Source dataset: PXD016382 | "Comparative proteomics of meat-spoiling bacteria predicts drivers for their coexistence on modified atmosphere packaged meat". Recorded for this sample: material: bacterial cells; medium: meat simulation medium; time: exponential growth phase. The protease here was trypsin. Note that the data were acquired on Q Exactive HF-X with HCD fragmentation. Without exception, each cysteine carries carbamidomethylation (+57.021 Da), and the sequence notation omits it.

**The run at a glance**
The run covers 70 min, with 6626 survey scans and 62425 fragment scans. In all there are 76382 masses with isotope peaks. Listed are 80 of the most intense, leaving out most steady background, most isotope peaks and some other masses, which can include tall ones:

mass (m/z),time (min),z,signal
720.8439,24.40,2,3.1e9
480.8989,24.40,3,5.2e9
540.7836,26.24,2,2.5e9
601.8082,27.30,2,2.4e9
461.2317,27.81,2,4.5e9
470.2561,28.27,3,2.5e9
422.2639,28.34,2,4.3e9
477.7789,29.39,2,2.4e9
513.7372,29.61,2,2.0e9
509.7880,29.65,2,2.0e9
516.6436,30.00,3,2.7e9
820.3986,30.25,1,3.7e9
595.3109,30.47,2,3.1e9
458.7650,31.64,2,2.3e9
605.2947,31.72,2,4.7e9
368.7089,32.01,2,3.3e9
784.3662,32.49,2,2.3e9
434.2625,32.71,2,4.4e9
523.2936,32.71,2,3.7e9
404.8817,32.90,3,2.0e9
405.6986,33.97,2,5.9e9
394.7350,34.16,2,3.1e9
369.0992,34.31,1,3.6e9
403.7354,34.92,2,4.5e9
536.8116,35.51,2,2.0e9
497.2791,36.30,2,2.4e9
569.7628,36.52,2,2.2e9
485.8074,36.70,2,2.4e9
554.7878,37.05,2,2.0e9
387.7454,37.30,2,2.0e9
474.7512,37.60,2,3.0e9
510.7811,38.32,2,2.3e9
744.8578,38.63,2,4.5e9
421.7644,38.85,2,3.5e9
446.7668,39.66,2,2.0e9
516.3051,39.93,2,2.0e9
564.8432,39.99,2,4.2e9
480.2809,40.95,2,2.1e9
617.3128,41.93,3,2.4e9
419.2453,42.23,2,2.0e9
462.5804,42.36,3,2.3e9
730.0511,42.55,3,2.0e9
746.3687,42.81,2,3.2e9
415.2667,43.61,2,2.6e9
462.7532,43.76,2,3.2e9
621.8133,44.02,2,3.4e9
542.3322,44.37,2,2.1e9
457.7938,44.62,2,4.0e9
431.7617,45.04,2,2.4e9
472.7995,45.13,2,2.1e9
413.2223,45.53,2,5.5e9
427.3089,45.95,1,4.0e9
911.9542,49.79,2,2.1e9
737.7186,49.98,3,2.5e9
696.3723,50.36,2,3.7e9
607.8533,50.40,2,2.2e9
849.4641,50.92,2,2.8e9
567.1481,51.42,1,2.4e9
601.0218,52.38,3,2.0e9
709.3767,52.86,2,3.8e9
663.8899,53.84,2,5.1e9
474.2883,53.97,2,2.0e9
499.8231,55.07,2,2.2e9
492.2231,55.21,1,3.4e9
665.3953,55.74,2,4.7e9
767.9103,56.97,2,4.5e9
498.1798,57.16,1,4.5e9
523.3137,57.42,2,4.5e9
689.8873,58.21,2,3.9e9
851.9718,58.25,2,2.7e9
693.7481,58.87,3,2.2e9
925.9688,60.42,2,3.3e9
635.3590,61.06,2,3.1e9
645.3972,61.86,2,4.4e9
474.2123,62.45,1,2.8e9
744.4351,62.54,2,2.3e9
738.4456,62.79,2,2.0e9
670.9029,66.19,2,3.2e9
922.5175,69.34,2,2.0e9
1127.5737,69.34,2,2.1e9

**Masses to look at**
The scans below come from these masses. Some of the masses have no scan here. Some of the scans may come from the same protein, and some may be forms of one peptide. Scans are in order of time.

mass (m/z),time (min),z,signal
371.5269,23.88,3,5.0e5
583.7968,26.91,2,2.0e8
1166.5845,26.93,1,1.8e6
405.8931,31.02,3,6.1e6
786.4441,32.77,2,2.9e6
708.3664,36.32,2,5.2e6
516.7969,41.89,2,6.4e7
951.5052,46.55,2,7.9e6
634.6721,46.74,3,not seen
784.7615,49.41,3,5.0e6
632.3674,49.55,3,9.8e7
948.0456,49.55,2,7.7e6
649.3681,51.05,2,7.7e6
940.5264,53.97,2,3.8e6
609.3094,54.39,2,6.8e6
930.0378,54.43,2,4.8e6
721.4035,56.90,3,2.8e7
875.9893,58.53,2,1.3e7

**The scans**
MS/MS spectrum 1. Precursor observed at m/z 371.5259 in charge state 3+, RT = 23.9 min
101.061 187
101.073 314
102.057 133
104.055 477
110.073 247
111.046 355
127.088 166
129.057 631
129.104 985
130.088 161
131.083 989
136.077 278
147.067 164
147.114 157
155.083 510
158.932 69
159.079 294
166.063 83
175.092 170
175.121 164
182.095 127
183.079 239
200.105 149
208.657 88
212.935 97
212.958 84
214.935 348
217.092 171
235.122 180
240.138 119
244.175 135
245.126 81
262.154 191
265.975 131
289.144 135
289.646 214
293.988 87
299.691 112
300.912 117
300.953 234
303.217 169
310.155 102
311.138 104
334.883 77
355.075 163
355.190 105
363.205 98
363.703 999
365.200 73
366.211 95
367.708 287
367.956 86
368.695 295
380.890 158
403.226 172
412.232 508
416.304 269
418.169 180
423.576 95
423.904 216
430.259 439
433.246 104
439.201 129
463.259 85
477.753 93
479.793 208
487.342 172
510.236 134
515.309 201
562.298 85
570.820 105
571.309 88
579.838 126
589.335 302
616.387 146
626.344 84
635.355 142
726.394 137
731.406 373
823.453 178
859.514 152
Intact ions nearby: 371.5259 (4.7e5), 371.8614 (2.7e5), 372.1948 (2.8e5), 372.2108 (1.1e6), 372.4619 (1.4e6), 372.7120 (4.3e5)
Leading candidate: SAMPHGVASQK, 99%
Explained peaks: {"147.114": "y1", "433.246": "y4", "589.335": "y6", "726.394": "y7", "363.703": "y7^2", "823.453": "y8", "412.232": "y8^2", "477.753": "y9^2", "159.079": "b2", "129.104": "y1-H2O", "130.088": "y1-NH3", "355.190": "y7-NH3^2", "403.226": "y8-H2O^2", "131.083": "a2", "365.200": "int(HGVA)", "101.073": "Q immonium", "104.055": "M immonium", "110.073": "H immonium"}

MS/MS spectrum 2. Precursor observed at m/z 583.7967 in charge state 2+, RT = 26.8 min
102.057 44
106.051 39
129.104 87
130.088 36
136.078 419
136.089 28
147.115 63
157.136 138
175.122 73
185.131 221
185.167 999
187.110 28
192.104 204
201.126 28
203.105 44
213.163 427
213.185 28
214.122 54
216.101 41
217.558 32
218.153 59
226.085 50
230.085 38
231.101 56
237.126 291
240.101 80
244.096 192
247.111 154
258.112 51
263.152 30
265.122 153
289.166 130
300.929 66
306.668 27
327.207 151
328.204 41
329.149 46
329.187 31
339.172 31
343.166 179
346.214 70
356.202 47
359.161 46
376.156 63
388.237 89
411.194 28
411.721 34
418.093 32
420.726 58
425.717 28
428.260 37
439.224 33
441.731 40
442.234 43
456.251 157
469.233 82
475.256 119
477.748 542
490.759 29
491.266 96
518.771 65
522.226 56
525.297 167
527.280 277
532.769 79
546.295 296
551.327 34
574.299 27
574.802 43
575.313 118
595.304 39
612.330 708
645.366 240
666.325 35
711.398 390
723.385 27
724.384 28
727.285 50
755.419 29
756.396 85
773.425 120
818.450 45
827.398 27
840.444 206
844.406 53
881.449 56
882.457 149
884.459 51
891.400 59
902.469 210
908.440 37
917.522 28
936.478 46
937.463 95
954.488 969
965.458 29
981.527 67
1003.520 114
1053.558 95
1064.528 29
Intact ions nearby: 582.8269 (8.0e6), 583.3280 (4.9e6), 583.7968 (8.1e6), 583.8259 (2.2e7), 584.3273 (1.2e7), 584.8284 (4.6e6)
Leading candidate: YTEQVAEQAK, 99%
Explained peaks: {"147.115": "y1", "218.153": "y2", "346.214": "y3", "475.256": "y4", "546.295": "y5", "645.366": "y6", "773.425": "y7", "902.469": "y8", "1003.520": "y9", "265.122": "b2", "522.226": "b4", "129.104": "y1-H2O", "130.088": "y1-NH3", "201.126": "y2-NH3", "328.204": "y3-H2O", "329.187": "y3-NH3", "755.419": "y7-H2O", "756.396": "y7-NH3", "884.459": "y8-H2O", "247.111": "b2-H2O", "376.156": "b3-H2O", "237.126": "a2", "329.149": "int(AEQ)", "359.161": "int(TEQ)", "102.057": "E immonium", "136.078": "Y immonium"}

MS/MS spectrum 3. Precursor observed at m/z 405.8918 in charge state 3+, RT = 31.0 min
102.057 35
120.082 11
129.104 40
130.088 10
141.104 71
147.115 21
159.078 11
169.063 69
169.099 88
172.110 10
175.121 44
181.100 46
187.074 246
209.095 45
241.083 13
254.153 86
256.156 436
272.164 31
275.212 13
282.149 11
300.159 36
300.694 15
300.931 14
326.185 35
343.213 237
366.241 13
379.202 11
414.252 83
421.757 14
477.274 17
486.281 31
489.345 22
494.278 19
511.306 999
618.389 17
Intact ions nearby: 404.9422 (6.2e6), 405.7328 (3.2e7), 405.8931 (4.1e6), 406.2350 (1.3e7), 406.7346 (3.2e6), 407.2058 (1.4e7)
Leading candidate: EPEEIETIKK, 90%
Explained peaks: {"147.115": "y1", "275.212": "y2", "489.345": "y4", "618.389": "y5", "366.241": "y6^2", "129.104": "y1-H2O", "130.088": "y1-NH3", "300.694": "y5-H2O^2", "421.757": "y7-H2O^2", "486.281": "y8-H2O^2", "209.095": "b2-H2O", "102.057": "a1"}

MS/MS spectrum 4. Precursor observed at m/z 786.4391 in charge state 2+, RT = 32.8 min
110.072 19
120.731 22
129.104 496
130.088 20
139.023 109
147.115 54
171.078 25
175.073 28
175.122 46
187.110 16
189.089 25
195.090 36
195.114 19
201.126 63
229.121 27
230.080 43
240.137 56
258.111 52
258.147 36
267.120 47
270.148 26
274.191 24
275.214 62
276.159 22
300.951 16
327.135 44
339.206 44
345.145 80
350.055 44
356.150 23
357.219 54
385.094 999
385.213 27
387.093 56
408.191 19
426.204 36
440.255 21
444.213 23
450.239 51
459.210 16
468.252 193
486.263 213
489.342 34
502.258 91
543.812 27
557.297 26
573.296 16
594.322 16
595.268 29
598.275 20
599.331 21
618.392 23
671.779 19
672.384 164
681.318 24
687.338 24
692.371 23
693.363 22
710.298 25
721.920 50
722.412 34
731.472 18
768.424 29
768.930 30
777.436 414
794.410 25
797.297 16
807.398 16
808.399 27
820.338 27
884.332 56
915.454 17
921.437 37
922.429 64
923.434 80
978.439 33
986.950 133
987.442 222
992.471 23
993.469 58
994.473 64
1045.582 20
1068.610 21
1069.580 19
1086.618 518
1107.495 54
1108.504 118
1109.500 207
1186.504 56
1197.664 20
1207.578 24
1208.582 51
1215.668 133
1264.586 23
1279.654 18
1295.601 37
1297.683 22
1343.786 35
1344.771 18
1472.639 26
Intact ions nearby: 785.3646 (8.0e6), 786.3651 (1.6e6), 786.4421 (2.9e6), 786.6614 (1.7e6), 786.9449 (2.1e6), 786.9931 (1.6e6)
Against scan 3, this peptide measures about 356.21 Da heavier. Shared peaks include that scan's y1, y2, y4 and y5.
Leading candidate: EVKEPEEIETIKK, 99%
Explained peaks: {"147.115": "y1", "275.214": "y2", "489.342": "y4", "618.392": "y5", "731.472": "y6", "1086.618": "y9", "543.812": "y9^2", "1215.668": "y10", "672.384": "y11^2", "721.920": "y12^2", "229.121": "b2", "357.219": "b3", "486.263": "b4", "1297.683": "b11", "129.104": "y1-H2O", "130.088": "y1-NH3", "1068.610": "y9-H2O", "1069.580": "y9-NH3", "1197.664": "y10-H2O", "599.331": "y10-H2O^2", "339.206": "b3-H2O", "468.252": "b4-H2O", "1279.654": "b11-H2O", "201.126": "a2", "777.436": "precursor-H2O^2", "356.150": "int(EPE)"}

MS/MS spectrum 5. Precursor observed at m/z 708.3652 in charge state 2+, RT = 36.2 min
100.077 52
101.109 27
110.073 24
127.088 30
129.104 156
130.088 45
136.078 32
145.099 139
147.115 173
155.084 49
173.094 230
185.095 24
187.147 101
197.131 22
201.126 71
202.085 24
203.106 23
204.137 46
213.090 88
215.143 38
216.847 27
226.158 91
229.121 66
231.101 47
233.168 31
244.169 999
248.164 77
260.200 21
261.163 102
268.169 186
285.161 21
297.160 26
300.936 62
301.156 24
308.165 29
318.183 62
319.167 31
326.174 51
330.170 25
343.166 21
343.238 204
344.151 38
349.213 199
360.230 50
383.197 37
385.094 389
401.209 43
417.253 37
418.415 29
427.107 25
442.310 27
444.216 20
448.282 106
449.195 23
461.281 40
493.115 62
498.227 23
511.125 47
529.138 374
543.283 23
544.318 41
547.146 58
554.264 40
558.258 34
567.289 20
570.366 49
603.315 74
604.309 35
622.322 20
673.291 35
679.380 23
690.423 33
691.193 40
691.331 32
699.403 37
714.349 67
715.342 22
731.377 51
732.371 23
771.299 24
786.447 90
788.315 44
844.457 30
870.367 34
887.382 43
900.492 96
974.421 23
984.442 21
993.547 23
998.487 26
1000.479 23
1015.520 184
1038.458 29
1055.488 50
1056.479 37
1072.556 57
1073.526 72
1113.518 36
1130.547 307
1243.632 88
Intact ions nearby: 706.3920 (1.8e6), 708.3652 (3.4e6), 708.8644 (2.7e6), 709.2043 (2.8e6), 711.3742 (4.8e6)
Leading candidate: ATLDDNSEQVVPK, 99%
Explained peaks: {"147.115": "y1", "244.169": "y2", "343.238": "y3", "442.310": "y4", "570.366": "y5", "786.447": "y7", "900.492": "y8", "1015.520": "y9", "1130.547": "y10", "1243.632": "y11", "622.322": "y11^2", "173.094": "b2", "401.209": "b4", "974.421": "b9", "129.104": "y1-H2O", "130.088": "y1-NH3", "226.158": "y2-H2O", "998.487": "y9-NH3", "1113.518": "y10-NH3", "155.084": "b2-H2O", "268.169": "b3-H2O", "383.197": "b4-H2O", "498.227": "b5-H2O", "1055.488": "b10-H2O", "145.099": "a2", "187.147": "int(TL-CO)", "197.131": "int(VP)", "201.126": "int(LD-CO)", "202.085": "int(NS)", "215.143": "int(TL)", "229.121": "int(LD)", "330.170": "int(TLD)", "344.151": "int(LDD)", "444.216": "int(SEQV)", "101.109": "K immonium"}

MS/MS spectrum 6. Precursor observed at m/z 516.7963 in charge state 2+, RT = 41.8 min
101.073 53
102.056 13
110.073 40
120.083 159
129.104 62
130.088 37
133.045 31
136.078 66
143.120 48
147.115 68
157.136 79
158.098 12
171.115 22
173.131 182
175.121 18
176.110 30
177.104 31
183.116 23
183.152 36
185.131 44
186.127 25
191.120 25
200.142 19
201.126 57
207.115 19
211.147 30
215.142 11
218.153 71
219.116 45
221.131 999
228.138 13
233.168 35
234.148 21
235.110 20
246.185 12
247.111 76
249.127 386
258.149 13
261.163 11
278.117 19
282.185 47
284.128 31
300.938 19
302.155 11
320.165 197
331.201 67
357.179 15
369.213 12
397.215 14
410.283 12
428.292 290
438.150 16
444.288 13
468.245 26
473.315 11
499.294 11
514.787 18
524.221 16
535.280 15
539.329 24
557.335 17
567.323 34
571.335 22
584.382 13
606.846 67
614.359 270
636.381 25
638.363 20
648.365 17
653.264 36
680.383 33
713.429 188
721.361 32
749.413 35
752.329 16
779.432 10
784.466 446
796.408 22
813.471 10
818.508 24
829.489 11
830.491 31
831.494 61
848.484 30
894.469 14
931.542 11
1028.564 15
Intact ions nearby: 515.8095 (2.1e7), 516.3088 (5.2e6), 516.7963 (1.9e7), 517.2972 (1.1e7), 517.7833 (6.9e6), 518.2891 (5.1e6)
Leading candidate: TFAVGEPIAK, 99%
Explained peaks: {"147.115": "y1", "218.153": "y2", "428.292": "y4", "557.335": "y5", "614.359": "y6", "713.429": "y7", "784.466": "y8", "931.542": "y9", "249.127": "b2", "320.165": "b3", "129.104": "y1-H2O", "130.088": "y1-NH3", "200.142": "y2-H2O", "201.126": "y2-NH3", "410.283": "y4-H2O", "539.329": "y5-H2O", "302.155": "b3-H2O", "221.131": "a2", "143.120": "int(AV-CO)", "171.115": "int(AV)", "183.152": "int(PI-CO)", "191.120": "int(FA-CO)", "211.147": "int(PI)", "219.116": "int(FA)", "228.138": "int(AVG)", "282.185": "int(PIA)", "284.128": "int(GEP)", "357.179": "int(AVGE)", "397.215": "int(GEPI)", "102.056": "E immonium", "120.083": "F immonium"}
Apparently also in the isolation window: AIVTLTAESK, charge 2, m/z 516.81; its peaks: b2 185.131, y2 234.148, y5 535.280, y6 648.365, y7 749.413, y8 848.484

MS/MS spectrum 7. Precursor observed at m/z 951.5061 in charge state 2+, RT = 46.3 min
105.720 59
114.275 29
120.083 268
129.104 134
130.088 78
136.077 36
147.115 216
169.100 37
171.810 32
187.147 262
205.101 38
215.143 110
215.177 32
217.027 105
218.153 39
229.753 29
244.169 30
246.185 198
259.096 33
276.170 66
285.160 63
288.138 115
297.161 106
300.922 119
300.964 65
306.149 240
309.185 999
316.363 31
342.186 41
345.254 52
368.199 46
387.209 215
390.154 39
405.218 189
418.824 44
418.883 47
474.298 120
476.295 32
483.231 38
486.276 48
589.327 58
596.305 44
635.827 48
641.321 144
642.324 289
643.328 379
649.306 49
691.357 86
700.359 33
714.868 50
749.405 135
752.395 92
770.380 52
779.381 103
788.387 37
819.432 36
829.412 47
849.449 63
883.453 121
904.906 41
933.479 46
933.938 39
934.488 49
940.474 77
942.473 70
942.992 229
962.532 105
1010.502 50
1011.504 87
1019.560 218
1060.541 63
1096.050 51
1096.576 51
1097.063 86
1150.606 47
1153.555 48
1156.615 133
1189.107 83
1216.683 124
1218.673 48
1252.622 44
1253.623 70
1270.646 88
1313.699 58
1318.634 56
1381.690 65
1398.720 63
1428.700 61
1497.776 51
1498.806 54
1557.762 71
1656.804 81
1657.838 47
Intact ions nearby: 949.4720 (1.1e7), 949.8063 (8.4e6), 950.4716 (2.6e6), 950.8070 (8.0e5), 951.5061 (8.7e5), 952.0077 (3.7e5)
Leading candidate: GFTVVQNHGPIYDEVVK, 99%
Explained peaks: {"147.115": "y1", "246.185": "y2", "345.254": "y3", "474.298": "y4", "589.327": "y5", "752.395": "y6", "962.532": "y8", "1019.560": "y9", "1156.615": "y10", "1270.646": "y11", "635.827": "y11^2", "1398.720": "y12", "1497.776": "y13", "749.405": "y13^2", "849.449": "y15^2", "205.101": "b2", "306.149": "b3", "405.218": "b4", "883.453": "b8", "940.474": "b9", "1150.606": "b11", "1428.700": "b13", "1557.762": "b14", "779.381": "b14^2", "129.104": "y1-H2O", "130.088": "y1-NH3", "1253.623": "y11-NH3", "1381.690": "y12-NH3", "691.357": "y12-NH3^2", "288.138": "b3-H2O", "387.209": "b4-H2O", "486.276": "b5-H2O", "770.380": "b14-H2O^2", "942.992": "precursor-NH3^2", "120.083": "F immonium", "136.077": "Y immonium"}

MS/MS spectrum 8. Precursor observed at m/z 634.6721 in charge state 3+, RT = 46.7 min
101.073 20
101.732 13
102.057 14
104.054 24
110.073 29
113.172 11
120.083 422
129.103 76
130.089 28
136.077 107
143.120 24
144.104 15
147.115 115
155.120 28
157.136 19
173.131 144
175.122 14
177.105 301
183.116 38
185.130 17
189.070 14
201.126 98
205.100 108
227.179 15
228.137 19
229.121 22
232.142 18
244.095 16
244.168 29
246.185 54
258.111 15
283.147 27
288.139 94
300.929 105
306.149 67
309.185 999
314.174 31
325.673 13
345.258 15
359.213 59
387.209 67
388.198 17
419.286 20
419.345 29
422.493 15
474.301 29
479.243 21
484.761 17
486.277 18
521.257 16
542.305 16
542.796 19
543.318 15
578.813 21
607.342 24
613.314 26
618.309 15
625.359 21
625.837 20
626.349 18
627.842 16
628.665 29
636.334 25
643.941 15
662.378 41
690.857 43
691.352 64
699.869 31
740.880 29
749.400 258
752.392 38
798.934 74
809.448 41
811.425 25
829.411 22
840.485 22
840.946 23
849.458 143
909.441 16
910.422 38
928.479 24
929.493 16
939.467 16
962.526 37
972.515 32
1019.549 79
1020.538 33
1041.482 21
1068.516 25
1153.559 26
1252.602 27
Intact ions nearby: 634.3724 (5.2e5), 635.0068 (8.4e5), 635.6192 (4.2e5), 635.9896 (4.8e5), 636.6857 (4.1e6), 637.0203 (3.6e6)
Same neutral mass as scan 7, at another charge and at about the same time. The peaks in common include that scan's y2, y3, y4, y6, y8, y9, y13^2 and y15^2.
Leading candidate: GFTVVQNHGPIYDEVVK, 99%
Explained peaks: {"147.115": "y1", "246.185": "y2", "345.258": "y3", "173.131": "y3^2", "474.301": "y4", "752.392": "y6", "962.526": "y8", "1019.549": "y9", "578.813": "y10^2", "699.869": "y12^2", "749.400": "y13^2", "798.934": "y14^2", "849.458": "y15^2", "205.100": "b2", "306.149": "b3", "129.103": "y1-H2O", "130.089": "y1-NH3", "690.857": "y12-H2O^2", "691.352": "y12-NH3^2", "740.880": "y13-NH3^2", "840.946": "y15-NH3^2", "288.139": "b3-H2O", "387.209": "b4-H2O", "486.277": "b5-H2O", "177.105": "a2", "628.665": "precursor-H2O^3", "183.116": "int(TV-H2O)", "201.126": "int(TV)", "228.137": "int(VQ)", "229.121": "int(EV)", "479.243": "int(VQNH)", "101.073": "Q immonium", "102.057": "E immonium", "110.073": "H immonium", "120.083": "F immonium", "136.077": "Y immonium"}

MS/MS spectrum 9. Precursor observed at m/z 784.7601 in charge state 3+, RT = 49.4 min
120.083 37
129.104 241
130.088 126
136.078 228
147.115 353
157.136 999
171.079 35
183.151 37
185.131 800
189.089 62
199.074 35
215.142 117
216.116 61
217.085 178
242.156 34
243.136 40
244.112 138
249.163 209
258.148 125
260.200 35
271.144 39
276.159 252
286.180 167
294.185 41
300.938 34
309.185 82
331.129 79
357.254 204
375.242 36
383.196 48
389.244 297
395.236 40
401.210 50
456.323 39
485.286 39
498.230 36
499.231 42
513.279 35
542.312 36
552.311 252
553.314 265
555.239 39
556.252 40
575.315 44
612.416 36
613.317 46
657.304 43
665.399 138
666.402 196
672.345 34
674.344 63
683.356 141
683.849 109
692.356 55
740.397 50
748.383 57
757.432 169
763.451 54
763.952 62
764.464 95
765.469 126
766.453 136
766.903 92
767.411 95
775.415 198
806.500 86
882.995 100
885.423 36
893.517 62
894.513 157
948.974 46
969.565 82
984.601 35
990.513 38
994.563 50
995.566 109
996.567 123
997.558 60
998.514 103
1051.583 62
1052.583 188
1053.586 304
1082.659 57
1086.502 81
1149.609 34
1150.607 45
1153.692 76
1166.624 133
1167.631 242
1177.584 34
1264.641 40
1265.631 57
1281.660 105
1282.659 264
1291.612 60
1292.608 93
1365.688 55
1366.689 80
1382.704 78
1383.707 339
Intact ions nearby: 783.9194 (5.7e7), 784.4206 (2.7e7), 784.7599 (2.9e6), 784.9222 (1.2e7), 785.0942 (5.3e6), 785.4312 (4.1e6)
Leading candidate: none found

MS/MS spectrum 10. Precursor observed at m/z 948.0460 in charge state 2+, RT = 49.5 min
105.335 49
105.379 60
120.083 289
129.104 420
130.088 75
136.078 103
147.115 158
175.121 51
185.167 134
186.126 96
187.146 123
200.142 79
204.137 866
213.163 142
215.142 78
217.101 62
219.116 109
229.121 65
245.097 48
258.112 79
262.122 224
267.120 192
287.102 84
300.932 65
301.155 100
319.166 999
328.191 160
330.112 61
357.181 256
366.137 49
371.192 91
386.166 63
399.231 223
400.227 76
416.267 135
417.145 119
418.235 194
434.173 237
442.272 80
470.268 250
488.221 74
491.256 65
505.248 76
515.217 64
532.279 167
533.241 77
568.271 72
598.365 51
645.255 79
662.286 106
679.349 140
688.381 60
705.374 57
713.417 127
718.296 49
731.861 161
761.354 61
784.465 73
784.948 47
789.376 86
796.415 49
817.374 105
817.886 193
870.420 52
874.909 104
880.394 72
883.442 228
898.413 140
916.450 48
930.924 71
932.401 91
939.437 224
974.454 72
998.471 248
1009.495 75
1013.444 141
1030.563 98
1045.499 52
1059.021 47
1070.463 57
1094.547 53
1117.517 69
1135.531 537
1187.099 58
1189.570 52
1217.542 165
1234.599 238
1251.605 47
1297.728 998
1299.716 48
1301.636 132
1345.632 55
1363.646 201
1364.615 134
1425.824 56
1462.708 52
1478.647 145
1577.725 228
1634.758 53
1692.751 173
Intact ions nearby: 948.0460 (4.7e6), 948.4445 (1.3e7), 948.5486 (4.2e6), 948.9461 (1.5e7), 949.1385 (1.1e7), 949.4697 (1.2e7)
Leading candidate: VIDAAKPGISGIELDAVAR, 90%
Explained peaks: {"175.121": "y1", "416.267": "y4", "1030.563": "y10", "1297.728": "y13", "1425.824": "y14", "713.417": "y14^2", "213.163": "b2", "328.191": "b3", "399.231": "b4", "470.268": "b5", "598.365": "b6", "185.167": "a2", "442.272": "a5"}

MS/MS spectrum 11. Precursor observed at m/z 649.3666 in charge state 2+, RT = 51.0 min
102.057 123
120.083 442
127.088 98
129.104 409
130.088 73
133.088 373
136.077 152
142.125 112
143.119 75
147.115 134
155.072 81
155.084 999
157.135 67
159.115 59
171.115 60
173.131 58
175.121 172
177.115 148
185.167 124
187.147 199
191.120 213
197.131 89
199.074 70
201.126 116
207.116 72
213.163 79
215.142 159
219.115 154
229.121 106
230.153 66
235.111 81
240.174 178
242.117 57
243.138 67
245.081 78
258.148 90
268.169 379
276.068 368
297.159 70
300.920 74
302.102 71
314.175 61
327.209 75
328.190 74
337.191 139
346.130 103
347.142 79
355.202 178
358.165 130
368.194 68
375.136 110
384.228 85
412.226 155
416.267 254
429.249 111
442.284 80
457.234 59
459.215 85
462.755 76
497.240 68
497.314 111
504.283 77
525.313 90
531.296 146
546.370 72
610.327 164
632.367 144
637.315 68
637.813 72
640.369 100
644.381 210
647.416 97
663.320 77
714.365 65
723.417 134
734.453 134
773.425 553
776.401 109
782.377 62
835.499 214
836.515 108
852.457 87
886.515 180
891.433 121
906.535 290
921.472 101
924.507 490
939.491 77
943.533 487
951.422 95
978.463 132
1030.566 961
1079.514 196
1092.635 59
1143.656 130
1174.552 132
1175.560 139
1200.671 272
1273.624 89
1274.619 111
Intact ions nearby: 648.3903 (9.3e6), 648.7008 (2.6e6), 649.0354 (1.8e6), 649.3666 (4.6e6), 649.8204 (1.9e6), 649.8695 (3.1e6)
Relative to scan 10, the neutral mass is about 597.36 Da lighter. Recurring here: scan 10's y1, y4 and y10.
Leading candidate: PGISGIELDAVAR, 99%
Explained peaks: {"175.121": "y1", "416.267": "y4", "531.296": "y5", "644.381": "y6", "773.425": "y7", "886.515": "y8", "943.533": "y9", "1030.566": "y10", "1143.656": "y11", "1200.671": "y12", "155.084": "b2", "268.169": "b3", "355.202": "b4", "412.226": "b5", "525.313": "b6", "337.191": "b4-H2O", "127.088": "a2", "240.174": "a3", "327.209": "a4", "384.228": "a5", "497.314": "a6", "258.148": "int(GIS)", "358.165": "int(ELD)", "102.057": "E immonium"}

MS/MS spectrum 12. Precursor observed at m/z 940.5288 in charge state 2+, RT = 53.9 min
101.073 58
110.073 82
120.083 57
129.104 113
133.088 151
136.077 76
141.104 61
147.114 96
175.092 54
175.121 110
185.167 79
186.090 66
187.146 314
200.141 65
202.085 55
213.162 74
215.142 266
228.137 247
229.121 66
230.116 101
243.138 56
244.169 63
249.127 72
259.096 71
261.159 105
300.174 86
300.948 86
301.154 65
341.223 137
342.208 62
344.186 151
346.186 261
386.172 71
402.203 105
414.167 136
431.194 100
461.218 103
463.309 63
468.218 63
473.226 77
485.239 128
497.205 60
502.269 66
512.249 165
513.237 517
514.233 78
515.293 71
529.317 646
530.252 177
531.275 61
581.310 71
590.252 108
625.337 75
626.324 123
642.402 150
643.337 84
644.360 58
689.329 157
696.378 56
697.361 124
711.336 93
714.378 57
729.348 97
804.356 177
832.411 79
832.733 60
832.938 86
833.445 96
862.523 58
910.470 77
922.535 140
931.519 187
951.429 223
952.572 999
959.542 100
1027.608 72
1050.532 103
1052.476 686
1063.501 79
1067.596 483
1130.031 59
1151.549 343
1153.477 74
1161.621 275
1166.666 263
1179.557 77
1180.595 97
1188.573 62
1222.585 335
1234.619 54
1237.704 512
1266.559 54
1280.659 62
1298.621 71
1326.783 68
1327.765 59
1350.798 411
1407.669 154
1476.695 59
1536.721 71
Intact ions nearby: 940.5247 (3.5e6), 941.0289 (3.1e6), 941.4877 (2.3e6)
Leading candidate: QTSNVIAVDPNVIPLGSR, 99%
Explained peaks: {"175.121": "y1", "529.317": "y5", "642.402": "y6", "952.572": "y9", "1067.596": "y10", "1166.666": "y11", "1237.704": "y12", "1350.798": "y13", "230.116": "b2", "431.194": "b4", "714.378": "b7", "414.167": "b4-NH3", "512.249": "b5-H2O", "513.237": "b5-NH3", "625.337": "b6-H2O", "626.324": "b6-NH3", "696.378": "b7-H2O", "697.361": "b7-NH3", "910.470": "b9-H2O", "101.073": "a1", "931.519": "precursor-H2O^2", "301.154": "int(SNV)", "402.203": "int(TSNV)"}
Apparently also in the isolation window: TLEEGQAVTFDVEDGNR, charge 2, m/z 940.45; its peaks: b2 215.142, b3 344.186, y3 346.186, y4 461.218, b4 473.226, b5 530.252, y6 689.329, b7 729.348, y7 804.356, y8 951.429, y9 1052.476, y10 1151.549, y11 1222.585, y13 1407.669

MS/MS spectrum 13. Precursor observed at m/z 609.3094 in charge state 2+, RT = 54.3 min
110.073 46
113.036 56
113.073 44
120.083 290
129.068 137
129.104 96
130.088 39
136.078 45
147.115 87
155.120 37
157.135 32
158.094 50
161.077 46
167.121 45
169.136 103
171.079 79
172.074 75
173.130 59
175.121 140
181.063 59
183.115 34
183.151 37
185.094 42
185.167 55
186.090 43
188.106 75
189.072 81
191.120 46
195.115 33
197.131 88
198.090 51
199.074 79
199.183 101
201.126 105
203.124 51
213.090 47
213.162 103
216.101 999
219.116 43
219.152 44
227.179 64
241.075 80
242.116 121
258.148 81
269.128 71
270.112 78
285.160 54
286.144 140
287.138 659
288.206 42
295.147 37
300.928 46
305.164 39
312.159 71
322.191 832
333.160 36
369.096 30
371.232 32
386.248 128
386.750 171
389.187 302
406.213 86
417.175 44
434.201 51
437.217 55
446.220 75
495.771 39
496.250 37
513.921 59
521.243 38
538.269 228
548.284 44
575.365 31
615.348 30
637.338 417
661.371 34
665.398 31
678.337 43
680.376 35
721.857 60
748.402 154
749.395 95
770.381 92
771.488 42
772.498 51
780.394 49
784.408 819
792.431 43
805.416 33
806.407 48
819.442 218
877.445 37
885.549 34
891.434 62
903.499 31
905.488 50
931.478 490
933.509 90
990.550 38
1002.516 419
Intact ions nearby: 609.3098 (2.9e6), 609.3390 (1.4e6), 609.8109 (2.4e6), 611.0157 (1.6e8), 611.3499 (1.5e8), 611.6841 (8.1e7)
Leading candidate: TNAFFVTDFR, 99%
Explained peaks: {"175.121": "y1", "322.191": "y2", "437.217": "y3", "538.269": "y4", "637.338": "y5", "784.408": "y6", "931.478": "y7", "1002.516": "y8", "216.101": "b2", "287.138": "b3", "158.094": "y1-NH3", "305.164": "y2-NH3", "521.243": "y4-NH3", "198.090": "b2-H2O", "199.074": "b2-NH3", "269.128": "b3-H2O", "270.112": "b3-NH3", "188.106": "a2", "173.130": "int(VT-CO)", "183.115": "int(VT-H2O)", "186.090": "int(NA)", "191.120": "int(AF-CO)", "201.126": "int(VT)", "219.116": "int(AF)", "295.147": "int(FF)", "333.160": "int(NAF)", "120.083": "F immonium"}

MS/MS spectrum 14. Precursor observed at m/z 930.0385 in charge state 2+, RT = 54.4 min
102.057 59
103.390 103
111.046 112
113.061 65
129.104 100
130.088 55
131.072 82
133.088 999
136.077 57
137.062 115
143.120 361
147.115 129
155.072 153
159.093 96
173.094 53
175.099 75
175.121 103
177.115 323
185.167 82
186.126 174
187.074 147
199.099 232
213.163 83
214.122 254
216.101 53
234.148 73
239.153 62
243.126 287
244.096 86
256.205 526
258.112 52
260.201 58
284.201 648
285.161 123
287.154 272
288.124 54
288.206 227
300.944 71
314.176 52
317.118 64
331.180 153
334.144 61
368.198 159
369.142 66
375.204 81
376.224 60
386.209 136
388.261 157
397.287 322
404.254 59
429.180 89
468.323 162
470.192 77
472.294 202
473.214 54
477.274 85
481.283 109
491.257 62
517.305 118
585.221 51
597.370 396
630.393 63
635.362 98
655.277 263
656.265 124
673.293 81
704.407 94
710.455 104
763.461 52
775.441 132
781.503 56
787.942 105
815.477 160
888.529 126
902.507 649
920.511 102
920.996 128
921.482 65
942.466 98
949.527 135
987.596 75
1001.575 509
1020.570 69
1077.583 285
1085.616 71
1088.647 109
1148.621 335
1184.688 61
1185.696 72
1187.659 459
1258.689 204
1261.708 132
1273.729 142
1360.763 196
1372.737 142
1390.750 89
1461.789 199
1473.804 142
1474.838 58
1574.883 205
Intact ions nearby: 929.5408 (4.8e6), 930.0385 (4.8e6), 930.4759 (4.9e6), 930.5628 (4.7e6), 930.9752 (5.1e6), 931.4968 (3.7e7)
Leading candidate: NVATLSGQTVLANLTTQK, 90%
Explained peaks: {"147.115": "y1", "376.224": "y3", "477.274": "y4", "704.407": "y6", "775.441": "y7", "888.529": "y8", "987.596": "y9", "1088.647": "y10", "1273.729": "y12", "1360.763": "y13", "1574.883": "y15", "214.122": "b2", "285.161": "b3", "386.209": "b4", "129.104": "y1-H2O", "130.088": "y1-NH3", "368.198": "b4-H2O", "481.283": "b5-H2O", "186.126": "a2"}

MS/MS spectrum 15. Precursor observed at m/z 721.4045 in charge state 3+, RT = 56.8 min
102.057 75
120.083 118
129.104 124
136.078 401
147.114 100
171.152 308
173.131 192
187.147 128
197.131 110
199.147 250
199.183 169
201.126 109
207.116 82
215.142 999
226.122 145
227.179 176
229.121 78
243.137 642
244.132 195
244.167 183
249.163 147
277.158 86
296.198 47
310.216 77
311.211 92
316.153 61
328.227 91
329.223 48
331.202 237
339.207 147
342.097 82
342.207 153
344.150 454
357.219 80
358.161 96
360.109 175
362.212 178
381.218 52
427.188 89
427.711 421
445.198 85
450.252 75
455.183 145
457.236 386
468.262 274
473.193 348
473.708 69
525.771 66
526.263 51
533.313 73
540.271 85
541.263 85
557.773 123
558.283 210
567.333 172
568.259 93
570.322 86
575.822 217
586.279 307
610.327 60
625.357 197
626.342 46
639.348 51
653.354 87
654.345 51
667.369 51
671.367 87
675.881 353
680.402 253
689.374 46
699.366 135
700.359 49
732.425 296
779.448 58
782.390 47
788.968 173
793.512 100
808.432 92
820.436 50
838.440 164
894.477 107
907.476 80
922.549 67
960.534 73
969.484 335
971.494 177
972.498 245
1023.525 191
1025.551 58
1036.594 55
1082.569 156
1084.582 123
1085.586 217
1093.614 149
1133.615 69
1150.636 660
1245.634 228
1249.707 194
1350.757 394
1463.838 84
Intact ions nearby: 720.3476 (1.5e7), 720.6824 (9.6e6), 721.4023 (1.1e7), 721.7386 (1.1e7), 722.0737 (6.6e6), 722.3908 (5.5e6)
Leading candidate: IEDDLLITVGGNEILVHSPK, 99%
Explained peaks: {"147.114": "y1", "244.167": "y2", "331.202": "y3", "468.262": "y4", "567.333": "y5", "922.549": "y8", "1036.594": "y9", "1093.614": "y10", "1150.636": "y11", "575.822": "y11^2", "1249.707": "y12", "625.357": "y12^2", "1350.757": "y13", "675.881": "y13^2", "1463.838": "y14", "732.425": "y14^2", "788.968": "y15^2", "960.534": "y18^2", "243.137": "b2", "358.161": "b3", "473.193": "b4", "586.279": "b5", "699.366": "b6", "129.104": "y1-H2O", "450.252": "y4-H2O", "226.122": "y4-NH3^2", "1133.615": "y11-NH3", "667.369": "y13-NH3^2", "455.183": "b4-H2O", "215.142": "a2", "445.198": "a4", "558.283": "a5", "671.367": "a6", "173.131": "int(TV-CO)", "199.183": "int(LL-CO)", "201.126": "int(TV)", "227.179": "int(LL)", "229.121": "int(DL)", "310.216": "int(LIT-H2O)", "328.227": "int(LIT)", "342.097": "int(EDD-H2O)", "342.207": "int(DLL)", "344.150": "int(DDL)", "360.109": "int(EDD)", "457.236": "int(DDLL)", "102.057": "E immonium"}
Apparently also in the isolation window: AATILYNAFDTIK, charge 2, m/z 720.90; its peaks: b3 244.132, b4 357.219, y7 808.432, y8 971.494, y9 1084.582

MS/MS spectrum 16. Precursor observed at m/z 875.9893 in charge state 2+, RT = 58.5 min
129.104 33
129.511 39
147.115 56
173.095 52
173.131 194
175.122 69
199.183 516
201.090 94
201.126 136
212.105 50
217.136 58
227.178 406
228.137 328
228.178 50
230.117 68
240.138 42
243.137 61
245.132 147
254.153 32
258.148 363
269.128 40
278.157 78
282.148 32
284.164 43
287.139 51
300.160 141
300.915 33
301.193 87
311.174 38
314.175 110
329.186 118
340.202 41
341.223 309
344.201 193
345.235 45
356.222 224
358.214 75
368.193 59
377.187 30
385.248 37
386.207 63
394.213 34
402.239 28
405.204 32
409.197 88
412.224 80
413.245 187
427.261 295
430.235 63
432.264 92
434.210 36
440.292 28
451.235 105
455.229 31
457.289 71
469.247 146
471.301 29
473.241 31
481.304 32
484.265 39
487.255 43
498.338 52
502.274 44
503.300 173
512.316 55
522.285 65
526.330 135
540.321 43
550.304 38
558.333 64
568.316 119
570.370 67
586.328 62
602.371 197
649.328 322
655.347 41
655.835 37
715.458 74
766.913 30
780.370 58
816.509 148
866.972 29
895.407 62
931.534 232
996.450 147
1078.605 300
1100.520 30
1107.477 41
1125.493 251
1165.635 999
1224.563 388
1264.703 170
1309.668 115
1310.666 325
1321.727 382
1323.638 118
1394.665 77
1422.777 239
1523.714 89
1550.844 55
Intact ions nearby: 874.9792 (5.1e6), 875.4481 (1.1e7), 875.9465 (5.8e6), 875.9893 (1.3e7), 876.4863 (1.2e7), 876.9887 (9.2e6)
Leading candidate: SLGATGVSFDTIVASGLR, 90%
Explained peaks: {"175.122": "y1", "432.264": "y4", "503.300": "y5", "602.371": "y6", "715.458": "y7", "816.509": "y8", "931.534": "y9", "1078.605": "y10", "1165.635": "y11", "1264.703": "y12", "1321.727": "y13", "1422.777": "y14", "1550.844": "y16", "201.126": "b2", "258.148": "b3", "329.186": "b4", "430.235": "b5", "487.255": "b6", "586.328": "b7", "766.913": "y16-H2O^2", "240.138": "b3-H2O", "311.174": "b4-H2O", "412.224": "b5-H2O", "469.247": "b6-H2O", "568.316": "b7-H2O", "655.347": "b8-H2O", "173.131": "a2", "301.193": "a4", "402.239": "a5", "558.333": "a7", "866.972": "precursor-H2O^2", "212.105": "int(GAT-H2O)", "230.117": "int(GAT)", "287.139": "int(GATG)", "385.248": "int(TIVA)"}
Apparently also in the isolation window: LIEAVVETDEELMMK, charge 2, m/z 875.45; its peaks: y1 147.115, b2 227.178, y2 278.157, b3 356.222, y3 409.197, b4 427.261, y4 522.285, b5 526.330, y6 780.370, y7 895.407, y8 996.450, y9 1125.493, y10 1224.563, y11 1323.638, y12 1394.665, y13 1523.714

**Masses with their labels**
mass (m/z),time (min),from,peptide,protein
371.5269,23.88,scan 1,SAMPHGVASQK,Xaa-Pro peptidase family protein (A0AAW9JXH0)
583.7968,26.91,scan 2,YTEQVAEQAK,Xaa-Pro peptidase family protein (A0AAW9JXH0)
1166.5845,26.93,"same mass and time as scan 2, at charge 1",YTEQVAEQAK,Xaa-Pro peptidase family protein (A0AAW9JXH0)
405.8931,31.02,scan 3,EPEEIETIKK,Xaa-Pro peptidase family protein (A0AAW9JXH0)
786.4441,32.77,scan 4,EVKEPEEIETIKK,Xaa-Pro peptidase family protein (A0AAW9JXH0)
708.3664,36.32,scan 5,ATLDDNSEQVVPK,3D domain-containing protein (A0AAW9JP64)
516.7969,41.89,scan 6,TFAVGEPIAK,Xaa-Pro peptidase family protein (A0AAW9JXH0)
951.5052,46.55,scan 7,GFTVVQNHGPIYDEVVK,Xaa-Pro peptidase family protein (A0AAW9JXH0)
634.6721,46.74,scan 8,GFTVVQNHGPIYDEVVK,Xaa-Pro peptidase family protein (A0AAW9JXH0)
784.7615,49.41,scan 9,unlabelled,-
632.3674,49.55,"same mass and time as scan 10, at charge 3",VIDAAKPGISGIELDAVAR,Xaa-Pro peptidase family protein (A0AAW9JXH0)
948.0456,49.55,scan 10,VIDAAKPGISGIELDAVAR,Xaa-Pro peptidase family protein (A0AAW9JXH0)
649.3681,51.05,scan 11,PGISGIELDAVAR,Xaa-Pro peptidase family protein (A0AAW9JXH0)
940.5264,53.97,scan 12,QTSNVIAVDPNVIPLGSR,3D domain-containing protein (A0AAW9JP64)
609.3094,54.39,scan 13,TNAFFVTDFR,Xaa-Pro peptidase family protein (A0AAW9JXH0)
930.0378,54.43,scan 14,NVATLSGQTVLANLTTQK,3D domain-containing protein (A0AAW9JP64)
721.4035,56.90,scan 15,IEDDLLITVGGNEILVHSPK,Xaa-Pro peptidase family protein (A0AAW9JXH0)
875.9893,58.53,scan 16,SLGATGVSFDTIVASGLR,Xaa-Pro peptidase family protein (A0AAW9JXH0)

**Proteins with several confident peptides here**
- Scans 1, 2, 3, 4, 6, 7, 8, 10, 11, 13, 15 and 16: 11 peptides of Xaa-Pro peptidase family protein (RAK27_06660, A0AAW9JXH0). These scans cover residues 45-81, 128-140, 175-203, 229-238, 253-271 and 331-350 of its 355 residues.
- Scans 5, 12 and 14: 3 peptides of 3D domain-containing protein (RAK27_01170, A0AAW9JP64). These scans cover residues 27-57 and 234-251 of its 298 residues.